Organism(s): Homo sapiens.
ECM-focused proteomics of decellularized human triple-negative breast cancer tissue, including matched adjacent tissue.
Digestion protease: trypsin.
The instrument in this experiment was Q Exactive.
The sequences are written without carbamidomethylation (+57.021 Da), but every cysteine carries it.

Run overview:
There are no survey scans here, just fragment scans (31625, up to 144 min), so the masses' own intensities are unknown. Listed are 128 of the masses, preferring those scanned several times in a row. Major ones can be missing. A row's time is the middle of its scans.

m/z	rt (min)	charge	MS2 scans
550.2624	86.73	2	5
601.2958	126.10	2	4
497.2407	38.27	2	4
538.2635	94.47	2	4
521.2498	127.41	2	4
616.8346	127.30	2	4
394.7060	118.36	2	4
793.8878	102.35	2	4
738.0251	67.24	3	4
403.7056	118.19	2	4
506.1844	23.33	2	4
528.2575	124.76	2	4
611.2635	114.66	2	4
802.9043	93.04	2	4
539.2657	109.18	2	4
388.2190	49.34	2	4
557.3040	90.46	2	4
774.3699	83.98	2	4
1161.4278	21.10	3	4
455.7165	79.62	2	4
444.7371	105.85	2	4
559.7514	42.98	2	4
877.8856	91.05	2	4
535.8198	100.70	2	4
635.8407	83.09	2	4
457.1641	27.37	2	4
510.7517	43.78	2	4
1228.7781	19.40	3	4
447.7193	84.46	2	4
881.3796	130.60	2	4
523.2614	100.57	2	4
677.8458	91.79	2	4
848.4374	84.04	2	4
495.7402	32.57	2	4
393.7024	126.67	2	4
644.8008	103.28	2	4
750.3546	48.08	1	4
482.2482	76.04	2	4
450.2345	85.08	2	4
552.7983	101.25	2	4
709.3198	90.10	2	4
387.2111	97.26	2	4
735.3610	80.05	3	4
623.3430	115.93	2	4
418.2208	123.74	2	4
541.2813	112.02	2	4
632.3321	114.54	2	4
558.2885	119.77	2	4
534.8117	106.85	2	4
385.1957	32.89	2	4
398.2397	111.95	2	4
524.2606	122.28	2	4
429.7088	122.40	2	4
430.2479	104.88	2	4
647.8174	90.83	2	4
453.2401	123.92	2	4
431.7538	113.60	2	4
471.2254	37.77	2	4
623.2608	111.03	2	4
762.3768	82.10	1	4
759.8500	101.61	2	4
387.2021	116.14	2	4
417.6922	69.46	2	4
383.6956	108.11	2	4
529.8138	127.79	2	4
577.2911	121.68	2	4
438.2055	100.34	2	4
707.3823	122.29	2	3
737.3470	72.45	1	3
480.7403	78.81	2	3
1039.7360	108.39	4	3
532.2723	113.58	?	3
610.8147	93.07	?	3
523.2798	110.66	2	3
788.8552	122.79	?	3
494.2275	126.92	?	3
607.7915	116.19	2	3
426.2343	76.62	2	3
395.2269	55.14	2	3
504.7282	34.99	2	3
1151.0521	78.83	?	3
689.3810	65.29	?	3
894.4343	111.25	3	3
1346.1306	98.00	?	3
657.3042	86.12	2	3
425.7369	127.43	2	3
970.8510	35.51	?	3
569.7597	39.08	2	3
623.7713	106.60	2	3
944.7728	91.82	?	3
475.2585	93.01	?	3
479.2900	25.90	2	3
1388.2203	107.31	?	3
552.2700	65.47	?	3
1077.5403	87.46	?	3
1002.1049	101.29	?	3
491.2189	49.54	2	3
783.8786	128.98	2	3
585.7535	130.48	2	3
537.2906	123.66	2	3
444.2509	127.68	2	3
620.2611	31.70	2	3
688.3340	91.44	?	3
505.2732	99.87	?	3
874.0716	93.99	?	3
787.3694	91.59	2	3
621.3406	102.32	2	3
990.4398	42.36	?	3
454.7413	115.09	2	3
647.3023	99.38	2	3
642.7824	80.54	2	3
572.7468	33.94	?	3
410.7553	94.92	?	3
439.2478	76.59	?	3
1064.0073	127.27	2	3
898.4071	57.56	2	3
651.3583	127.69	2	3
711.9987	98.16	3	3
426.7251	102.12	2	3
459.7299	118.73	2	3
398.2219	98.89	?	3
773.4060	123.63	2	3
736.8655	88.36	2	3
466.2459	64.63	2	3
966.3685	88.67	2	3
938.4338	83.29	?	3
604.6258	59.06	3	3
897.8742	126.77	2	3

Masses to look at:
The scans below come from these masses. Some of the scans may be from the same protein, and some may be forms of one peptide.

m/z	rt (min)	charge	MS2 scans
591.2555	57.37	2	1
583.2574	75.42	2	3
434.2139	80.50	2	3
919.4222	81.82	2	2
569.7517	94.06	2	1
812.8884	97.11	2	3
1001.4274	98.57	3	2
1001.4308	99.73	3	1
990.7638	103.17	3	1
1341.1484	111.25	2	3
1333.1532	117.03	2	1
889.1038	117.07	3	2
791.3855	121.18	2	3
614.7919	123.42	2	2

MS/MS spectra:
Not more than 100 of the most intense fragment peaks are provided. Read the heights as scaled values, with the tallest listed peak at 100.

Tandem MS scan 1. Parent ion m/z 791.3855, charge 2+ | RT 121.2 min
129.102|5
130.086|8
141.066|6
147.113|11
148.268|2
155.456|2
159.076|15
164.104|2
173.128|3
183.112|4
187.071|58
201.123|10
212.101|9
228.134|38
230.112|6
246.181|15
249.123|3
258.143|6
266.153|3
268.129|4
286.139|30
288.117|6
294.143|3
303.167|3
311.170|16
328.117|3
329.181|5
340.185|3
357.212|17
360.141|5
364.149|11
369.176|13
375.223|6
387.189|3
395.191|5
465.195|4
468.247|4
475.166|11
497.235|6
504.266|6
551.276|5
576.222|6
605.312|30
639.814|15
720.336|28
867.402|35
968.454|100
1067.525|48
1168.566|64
Ranked matches:
1. GEVQTVTFDTEEVK - 99%
Marked peaks:
- y1-H2O, 129.102
- y1-NH3, 130.086
- y1, 147.113
- a2, 159.076
- internal TV-CO, 173.128
- internal TV-H2O, 183.112
- b2, 187.071
- internal TV, 201.123
- internal QT-H2O, 212.101
- internal VQ, 228.134
- internal QT, 230.112
- y2, 246.181
- internal TF, 249.123
- a3, 258.143
- b3-H2O, 268.129
- b3, 286.139
- internal VQT-H2O, 311.170
- internal VQT, 329.181
- y3-H2O, 357.212
- internal TEE, 360.141
- internal TFD, 364.149
- y3, 375.223
- internal TFDT, 465.195
- internal DTEE, 475.166
- b5-H2O, 497.235
- y4, 504.266
- y5, 605.312
- y11-H2O^2, 639.814
- y6, 720.336
- y7, 867.402
- y8, 968.454
- y9, 1067.525
- y10, 1168.566

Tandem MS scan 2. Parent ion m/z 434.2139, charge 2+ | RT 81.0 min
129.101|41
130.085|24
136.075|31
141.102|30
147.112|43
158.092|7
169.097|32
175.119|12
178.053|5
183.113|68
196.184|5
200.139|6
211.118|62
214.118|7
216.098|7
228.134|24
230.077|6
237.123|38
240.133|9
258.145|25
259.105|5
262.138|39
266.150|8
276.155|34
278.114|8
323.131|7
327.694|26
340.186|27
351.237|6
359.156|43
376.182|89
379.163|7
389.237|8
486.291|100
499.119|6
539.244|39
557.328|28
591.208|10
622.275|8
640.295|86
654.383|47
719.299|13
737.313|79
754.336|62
Ranked matches:
1. LNTYNDK - 99%
Marked peaks:
- y1-H2O, 129.101
- y1-NH3, 130.085
- immonium Y, 136.075
- y1, 147.112
- a2, 200.139
- internal NT, 216.098
- b2, 228.134
- internal ND, 230.077
- y2, 262.138
- internal YN, 278.114
- y3-NH3, 359.156
- y3, 376.182
- internal NTY, 379.163
- y4, 539.244
- y5, 640.295
- y6-NH3, 737.313
- y6, 754.336

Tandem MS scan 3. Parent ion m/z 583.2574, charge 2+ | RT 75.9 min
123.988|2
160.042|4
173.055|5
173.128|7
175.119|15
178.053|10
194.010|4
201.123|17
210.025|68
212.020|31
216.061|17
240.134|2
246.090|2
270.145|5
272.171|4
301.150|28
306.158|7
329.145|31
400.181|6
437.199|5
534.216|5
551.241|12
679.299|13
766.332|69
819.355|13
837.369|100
Ranked matches:
1. [Carbamyl]-GDIASQNMMR - 90%
Marked peaks:
- y1, 175.119
- b2, 216.061
- internal NM, 246.090
- a3, 301.150
- y2, 306.158
- b3, 329.145
- b4, 400.181
- y3, 437.199
- y4-NH3, 534.216
- y4, 551.241
- y5, 679.299
- y6, 766.332
- y7-H2O, 819.355
- y7, 837.369

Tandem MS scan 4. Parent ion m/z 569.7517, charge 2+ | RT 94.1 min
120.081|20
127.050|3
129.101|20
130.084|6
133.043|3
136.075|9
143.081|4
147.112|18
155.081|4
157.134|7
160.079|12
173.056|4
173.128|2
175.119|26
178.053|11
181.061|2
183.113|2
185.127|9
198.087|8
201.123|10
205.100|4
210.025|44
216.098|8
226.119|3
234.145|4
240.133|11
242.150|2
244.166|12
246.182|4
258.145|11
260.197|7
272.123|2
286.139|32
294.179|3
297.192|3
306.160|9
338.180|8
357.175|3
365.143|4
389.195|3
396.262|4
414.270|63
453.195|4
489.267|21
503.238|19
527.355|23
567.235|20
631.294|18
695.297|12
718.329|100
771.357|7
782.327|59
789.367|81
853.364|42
Ranked matches:
1. GDIASQNM[Oxidation]MR - 95%
2. GDIASQNMM[Oxidation]R - 5%
Marked peaks (first sequence):
- b2, 173.056
- y1, 175.119
- a3, 258.145
- b3, 286.139
- y2, 306.160
- b4, 357.175
- y3-CH4SO, 389.195
- y3, 453.195
- y4-CH4SO, 503.238
- y4, 567.235
- y5-CH4SO, 631.294
- y5, 695.297
- y6-CH4SO, 718.329
- y6, 782.327
- y7-CH4SO, 789.367
- y7, 853.364

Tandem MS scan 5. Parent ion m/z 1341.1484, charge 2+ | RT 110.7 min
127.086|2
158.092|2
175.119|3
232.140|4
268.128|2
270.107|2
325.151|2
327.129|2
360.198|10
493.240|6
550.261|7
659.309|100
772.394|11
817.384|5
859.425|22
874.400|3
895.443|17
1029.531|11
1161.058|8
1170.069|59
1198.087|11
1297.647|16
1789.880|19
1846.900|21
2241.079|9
Ranked matches:
1. GDIGPP[Oxidation]GPQGPP[Oxidation]GPQGPNGLSIP[Oxidation]GEQGR - 30%
Marked peaks:
- y1-NH3, 158.092
- y1, 175.119
- y2, 232.140
- b3-H2O, 268.128
- b4-H2O, 325.151
- y3, 360.198
- internal PP[Oxidation]GPQ, 493.240
- internal PP[Oxidation]GPQG, 550.261
- y6, 659.309
- y7, 772.394
- b9-H2O, 817.384
- y8, 859.425
- b10-H2O, 874.400
- y18^2, 895.443
- y10, 1029.531
- y24-H2O^2, 1161.058
- y24^2, 1170.069
- y13, 1297.647
- y18, 1789.880
- y19, 1846.900

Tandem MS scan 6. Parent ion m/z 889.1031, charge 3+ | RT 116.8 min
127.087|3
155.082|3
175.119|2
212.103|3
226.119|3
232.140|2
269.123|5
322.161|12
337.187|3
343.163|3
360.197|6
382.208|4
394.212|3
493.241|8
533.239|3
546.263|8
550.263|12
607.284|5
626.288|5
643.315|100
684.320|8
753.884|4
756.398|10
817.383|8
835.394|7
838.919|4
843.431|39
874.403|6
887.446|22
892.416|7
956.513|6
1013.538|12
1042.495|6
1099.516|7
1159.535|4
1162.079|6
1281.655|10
Ranked matches:
1. GDIGPP[Oxidation]GPQGPP[Oxidation]GPQGPNGLSIPGEQGR - 65%
Marked peaks:
- internal GP-CO, 127.087
- internal GP, 155.082
- y1, 175.119
- internal PN, 212.103
- internal PQ, 226.119
- y2, 232.140
- internal GPN, 269.123
- y6^2, 322.161
- b4, 343.163
- y3, 360.197
- internal PNGL, 382.208
- internal PP[Oxidation]GPQ, 493.241
- y5, 546.263
- internal PP[Oxidation]GPQG, 550.263
- y6-NH3, 626.288
- y6, 643.315
- y15^2, 753.884
- y7, 756.398
- b9-H2O, 817.383
- b9, 835.394
- y17^2, 838.919
- y8, 843.431
- b10-H2O, 874.403
- y18^2, 887.446
- b10, 892.416
- y9, 956.513
- y10, 1013.538
- b13, 1159.535
- y24^2, 1162.079
- y13, 1281.655

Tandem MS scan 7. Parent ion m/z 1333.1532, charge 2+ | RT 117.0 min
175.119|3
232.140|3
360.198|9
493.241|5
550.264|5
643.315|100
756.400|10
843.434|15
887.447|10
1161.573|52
Ranked matches:
1. GDIGPP[Oxidation]GPQGPP[Oxidation]GPQGPNGLSIPGEQGR - 30%
Marked peaks:
- y1, 175.119
- y2, 232.140
- y3, 360.198
- internal PP[Oxidation]GPQ, 493.241
- internal PP[Oxidation]GPQG, 550.264
- y6, 643.315
- y7, 756.400
- y8, 843.434
- y18^2, 887.447

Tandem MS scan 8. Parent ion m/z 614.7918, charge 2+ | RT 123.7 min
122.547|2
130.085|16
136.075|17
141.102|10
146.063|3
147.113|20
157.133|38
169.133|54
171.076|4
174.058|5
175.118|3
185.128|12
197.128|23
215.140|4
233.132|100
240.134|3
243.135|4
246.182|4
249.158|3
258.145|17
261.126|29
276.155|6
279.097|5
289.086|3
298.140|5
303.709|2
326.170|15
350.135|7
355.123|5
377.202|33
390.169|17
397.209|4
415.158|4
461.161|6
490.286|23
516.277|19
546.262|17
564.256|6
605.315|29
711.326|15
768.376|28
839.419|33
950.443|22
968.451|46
Ranked matches:
1. M[Oxidation]LEAYN[Deamidated]LTEK - 99%
Marked peaks:
- y1-NH3, 130.085
- immonium Y, 136.075
- y1, 147.113
- b2-CH4SO, 197.128
- internal LT, 215.140
- a2, 233.132
- internal LE, 243.135
- y2-H2O, 258.145
- b2, 261.126
- y2, 276.155
- internal YN[Deamidated], 279.097
- b3-CH4SO, 326.170
- internal AYN[Deamidated], 350.135
- y3, 377.202
- b3, 390.169
- b4-CH4SO, 397.209
- y4, 490.286
- y5, 605.315
- y6, 768.376
- y7, 839.419
- y8-H2O, 950.443
- y8, 968.451

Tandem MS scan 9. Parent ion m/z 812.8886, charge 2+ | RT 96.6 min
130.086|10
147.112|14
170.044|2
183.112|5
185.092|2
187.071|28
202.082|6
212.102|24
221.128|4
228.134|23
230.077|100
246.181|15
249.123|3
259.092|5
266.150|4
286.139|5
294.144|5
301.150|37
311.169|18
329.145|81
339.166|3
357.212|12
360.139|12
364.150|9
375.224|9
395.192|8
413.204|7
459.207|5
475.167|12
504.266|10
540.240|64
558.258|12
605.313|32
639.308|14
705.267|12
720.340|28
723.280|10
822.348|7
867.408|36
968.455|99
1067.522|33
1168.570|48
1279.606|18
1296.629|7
Relative to scan 1, this peptide measures about 43.01 Da heavier. Shared peaks include scan 1's y3, y4, y5, y6, y7, y8, y9 and y10. Shifted by that mass: scan 1's b2 to 230.077, b3 to 329.145.
Ranked matches:
1. [Carbamyl]-GEVQTVTFDTEEVK - 85%
Marked peaks:
- y1-NH3, 130.086
- y1, 147.112
- a2, 202.082
- internal TF-CO, 221.128
- internal VQ, 228.134
- b2, 230.077
- y2, 246.181
- internal TF, 249.123
- internal EE, 259.092
- a3, 301.150
- b3, 329.145
- y3-H2O, 357.212
- internal TEE, 360.139
- internal TFD, 364.150
- y3, 375.224
- internal TEEV, 459.207
- internal DTEE, 475.167
- y4, 504.266
- b5-H2O, 540.240
- y5, 605.313
- b6-H2O, 639.308
- y6, 720.340
- y7, 867.408
- y8, 968.455
- y9, 1067.522
- y10, 1168.570
- y11-NH3, 1279.606
- y11, 1296.629

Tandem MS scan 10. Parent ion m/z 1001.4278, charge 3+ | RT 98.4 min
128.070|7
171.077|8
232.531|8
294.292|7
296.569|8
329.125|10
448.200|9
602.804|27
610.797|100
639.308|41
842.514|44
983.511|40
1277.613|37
Ranked matches:
1. CPAFPNSCTCTQDSVGP[Oxidation]P[Oxidation]GPP[Oxidation]GPAGGP[Oxidation]GAK - 10%
2. CPAFPNSCTCTQDSVGPP[Oxidation]GP[Oxidation]P[Oxidation]GPAGGP[Oxidation]GAK - 10%
3. CPAFPNSCTCTQDSVGPP[Oxidation]GPP[Oxidation]GP[Oxidation]AGGP[Oxidation]GAK - 10%
Marked peaks (first sequence):
- internal GP[Oxidation], 171.077
- b3, 329.125
- y14^2, 610.797
- y15^2, 639.308
- y15, 1277.613

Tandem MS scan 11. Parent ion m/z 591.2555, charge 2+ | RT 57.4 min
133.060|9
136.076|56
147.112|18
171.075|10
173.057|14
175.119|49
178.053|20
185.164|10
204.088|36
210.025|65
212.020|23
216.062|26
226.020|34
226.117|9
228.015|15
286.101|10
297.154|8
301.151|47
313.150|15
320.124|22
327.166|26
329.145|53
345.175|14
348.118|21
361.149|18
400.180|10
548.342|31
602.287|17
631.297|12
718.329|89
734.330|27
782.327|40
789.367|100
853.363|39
Ranked matches:
1. [Carbamyl]-GDIASQNM[Oxidation]MR - 25%
2. [Carbamyl]-GDIASQNMM[Oxidation]R - 15%
Marked peaks (first sequence):
- y1, 175.119
- b2, 216.062
- a3, 301.151
- b3, 329.145
- b4, 400.180
- y5-CH4SO, 631.297
- y6-CH4SO, 718.329
- y6, 782.327
- y7-CH4SO, 789.367
- y7, 853.363

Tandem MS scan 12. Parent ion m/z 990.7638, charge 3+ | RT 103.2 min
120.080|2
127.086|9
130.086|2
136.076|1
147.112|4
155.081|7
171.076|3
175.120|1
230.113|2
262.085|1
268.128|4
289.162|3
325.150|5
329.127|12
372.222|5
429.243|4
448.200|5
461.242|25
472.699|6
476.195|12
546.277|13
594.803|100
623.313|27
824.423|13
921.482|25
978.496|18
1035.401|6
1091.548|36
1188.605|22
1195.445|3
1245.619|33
Ranked matches:
1. CPAFPNSCTCTQDSVGPP[Oxidation]GPP[Oxidation]GPAGGPGAK - 35%
Marked peaks:
- immonium F, 120.080
- internal GP-CO, 127.086
- y1-NH3, 130.086
- y1, 147.112
- internal GP, 155.081
- internal P[Oxidation]G, 171.076
- internal TQ, 230.113
- internal CT, 262.085
- internal GPP[Oxidation], 268.128
- internal GPP[Oxidation]G, 325.150
- b3, 329.127
- y4, 372.222
- y5, 429.243
- a4, 448.200
- y11^2, 461.242
- b4, 476.195
- y13^2, 546.277
- y14^2, 594.803
- y15^2, 623.313
- y10, 824.423
- y11, 921.482
- y12, 978.496
- b9, 1035.401
- y13, 1091.548
- y14, 1188.605
- y15, 1245.619

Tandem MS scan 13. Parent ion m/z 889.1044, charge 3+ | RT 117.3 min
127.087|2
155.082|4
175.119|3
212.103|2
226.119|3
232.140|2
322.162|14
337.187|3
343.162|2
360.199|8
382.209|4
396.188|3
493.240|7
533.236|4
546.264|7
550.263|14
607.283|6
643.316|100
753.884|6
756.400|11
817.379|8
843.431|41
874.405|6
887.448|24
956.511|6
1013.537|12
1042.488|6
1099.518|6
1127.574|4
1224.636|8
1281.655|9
Ranked matches:
1. GDIGPP[Oxidation]GPQGPP[Oxidation]GPQGPNGLSIPGEQGR - 60%
Marked peaks:
- internal GP-CO, 127.087
- internal GP, 155.082
- y1, 175.119
- internal PN, 212.103
- internal PQ, 226.119
- y2, 232.140
- y6^2, 322.162
- b4, 343.162
- y3, 360.199
- internal PNGL, 382.209
- internal P[Oxidation]GPQ, 396.188
- internal PP[Oxidation]GPQ, 493.240
- y5, 546.264
- internal PP[Oxidation]GPQG, 550.263
- y6, 643.316
- y15^2, 753.884
- y7, 756.400
- b9-H2O, 817.379
- y8, 843.431
- b10-H2O, 874.405
- y18^2, 887.448
- y9, 956.511
- y10, 1013.537
- y11, 1127.574
- y12, 1224.636
- y13, 1281.655

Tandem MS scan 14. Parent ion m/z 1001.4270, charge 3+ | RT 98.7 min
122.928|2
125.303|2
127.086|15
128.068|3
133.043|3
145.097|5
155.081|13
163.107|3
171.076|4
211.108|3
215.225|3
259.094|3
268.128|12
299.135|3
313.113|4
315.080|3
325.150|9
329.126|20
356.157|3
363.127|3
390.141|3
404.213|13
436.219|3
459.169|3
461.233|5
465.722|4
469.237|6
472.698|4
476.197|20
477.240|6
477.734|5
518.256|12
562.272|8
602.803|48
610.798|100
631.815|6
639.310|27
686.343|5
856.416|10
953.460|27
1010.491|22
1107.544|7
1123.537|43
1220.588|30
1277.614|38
Ranked matches:
1. CPAFPNSCTCTQDSVGPP[Oxidation]GPP[Oxidation]GP[Oxidation]AGGP[Oxidation]GAK - 40%
Marked peaks:
- internal GP-CO, 127.086
- a1, 133.043
- internal GP, 155.081
- internal P[Oxidation]G, 171.076
- internal PP[Oxidation], 211.108
- internal GPP[Oxidation], 268.128
- internal PNS, 299.135
- internal GPP[Oxidation]G, 325.150
- b3, 329.126
- internal CTQ, 390.141
- internal PNSC, 459.169
- b4, 476.197
- y11^2, 477.240
- y13^2, 562.272
- y14^2, 610.798
- y15^2, 639.310
- y8, 686.343
- y10, 856.416
- y11, 953.460
- y12, 1010.491
- y13, 1123.537
- y14, 1220.588
- y15, 1277.614

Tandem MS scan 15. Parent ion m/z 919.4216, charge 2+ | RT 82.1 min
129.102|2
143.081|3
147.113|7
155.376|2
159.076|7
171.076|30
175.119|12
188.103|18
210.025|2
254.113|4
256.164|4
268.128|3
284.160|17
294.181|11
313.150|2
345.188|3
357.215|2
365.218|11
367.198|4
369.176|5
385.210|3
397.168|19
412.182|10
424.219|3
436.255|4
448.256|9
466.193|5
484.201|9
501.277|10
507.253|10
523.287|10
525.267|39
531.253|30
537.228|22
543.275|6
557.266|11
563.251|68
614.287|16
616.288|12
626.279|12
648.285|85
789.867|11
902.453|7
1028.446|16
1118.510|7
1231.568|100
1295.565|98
Ranked matches:
1. TGTP[Oxidation]GLP[Oxidation]GPP[Oxidation]GPM[Oxidation]GPP[Oxidation]GDR - 20%
2. TGTP[Oxidation]GLP[Oxidation]GPP[Oxidation]GP[Oxidation]MGPP[Oxidation]GDR - 15%
Marked peaks (first sequence):
- internal P[Oxidation]G-CO, 143.081
- b2, 159.076
- internal P[Oxidation]G, 171.076
- y1, 175.119
- internal P[Oxidation]GP, 268.128
- internal P[Oxidation]GL, 284.160
- internal TP[Oxidation]GL, 385.210
- b5-H2O, 412.182
- b6-H2O, 525.267
- y11-CH4SO^2, 531.253
- b6, 543.275
- y5, 557.266
- y11^2, 563.251
- y6, 614.287
- y13-CH4SO^2, 616.288
- y13^2, 648.285
- y16^2, 789.867
- y10, 1028.446
- y13-CH4SO, 1231.568
- y13, 1295.565

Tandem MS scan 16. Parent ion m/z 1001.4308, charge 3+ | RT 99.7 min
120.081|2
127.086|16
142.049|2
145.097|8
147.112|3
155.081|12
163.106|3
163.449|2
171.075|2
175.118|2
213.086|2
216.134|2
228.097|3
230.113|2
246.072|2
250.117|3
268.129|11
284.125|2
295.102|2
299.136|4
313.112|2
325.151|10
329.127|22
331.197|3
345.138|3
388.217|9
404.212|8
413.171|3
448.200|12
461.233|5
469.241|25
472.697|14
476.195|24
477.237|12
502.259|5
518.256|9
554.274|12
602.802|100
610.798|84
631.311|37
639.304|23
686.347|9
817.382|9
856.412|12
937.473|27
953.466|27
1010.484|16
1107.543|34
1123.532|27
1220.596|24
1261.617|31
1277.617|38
Ranked matches:
1. CPAFPNSCTCTQDSVGPP[Oxidation]GPP[Oxidation]GP[Oxidation]AGGP[Oxidation]GAK - 20%
2. CPAFPNSCTCTQDSVGP[Oxidation]PGPP[Oxidation]GP[Oxidation]AGGP[Oxidation]GAK - 15%
Marked peaks (first sequence):
- immonium F, 120.081
- internal GP-CO, 127.086
- y1, 147.112
- internal GP, 155.081
- internal P[Oxidation]G, 171.075
- internal GGP[Oxidation], 228.097
- internal TQ, 230.113
- internal GPP[Oxidation], 268.129
- internal P[Oxidation]GP[Oxidation], 284.125
- internal PNS, 299.136
- internal GPP[Oxidation]G, 325.151
- b3, 329.127
- internal TQD, 345.138
- y4, 388.217
- a4, 448.200
- b4, 476.195
- y11^2, 477.237
- y6, 502.259
- y14^2, 610.798
- y15^2, 639.304
- y8, 686.347
- y10, 856.412
- y11, 953.466
- y12, 1010.484
- y13, 1123.532
- y14, 1220.596
- y15, 1277.617

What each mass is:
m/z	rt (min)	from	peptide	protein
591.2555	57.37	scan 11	[Carbamyl]-GDIASQNM[Oxidation]MR (only a guess)	COL12A1, if the peptide is right
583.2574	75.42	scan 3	[Carbamyl]-GDIASQNMMR	COL12A1
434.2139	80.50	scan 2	LNTYNDK	COL12A1
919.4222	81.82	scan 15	TGTP[Oxidation]GLP[Oxidation]GPP[Oxidation]GPM[Oxidation]GPP[Oxidation]GDR (only a guess)	COL12A1, if the peptide is right
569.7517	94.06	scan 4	GDIASQNM[Oxidation]MR (site uncertain)	COL12A1
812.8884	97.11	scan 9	[Carbamyl]-GEVQTVTFDTEEVK	COL12A1
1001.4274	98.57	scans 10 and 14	CPAFPNSCTCTQDSVGPP[Oxidation]GPP[Oxidation]GP[Oxidation]AGGP[Oxidation]GAK (only a guess)	COL12A1, if the peptide is right
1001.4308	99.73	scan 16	CPAFPNSCTCTQDSVGPP[Oxidation]GPP[Oxidation]GP[Oxidation]AGGP[Oxidation]GAK (only a guess)	COL12A1, if the peptide is right
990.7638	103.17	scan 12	CPAFPNSCTCTQDSVGPP[Oxidation]GPP[Oxidation]GPAGGPGAK (only a guess)	COL12A1, if the peptide is right
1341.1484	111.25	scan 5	GDIGPP[Oxidation]GPQGPP[Oxidation]GPQGPNGLSIP[Oxidation]GEQGR (only a guess)	COL12A1, if the peptide is right
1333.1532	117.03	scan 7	GDIGPP[Oxidation]GPQGPP[Oxidation]GPQGPNGLSIPGEQGR (only a guess)	COL12A1, if the peptide is right
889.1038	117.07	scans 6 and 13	GDIGPP[Oxidation]GPQGPP[Oxidation]GPQGPNGLSIPGEQGR (uncertain)	COL12A1, if the peptide is right
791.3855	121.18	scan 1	GEVQTVTFDTEEVK	COL12A1
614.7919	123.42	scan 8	M[Oxidation]LEAYN[Deamidated]LTEK	COL12A1

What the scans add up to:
- Scans 1, 2, 3, 4, 8 and 9: 4 peptides of Collagen alpha-1(XII) chain (COL12A1, Q99715). These scans cover residues 2378-2384, 2523-2532, 2628-2641 and 2896-2905 of its 3063 residues. Scans 5, 6, 7, 10, 11, 12, 13, 14, 15 and 16 may belong here too.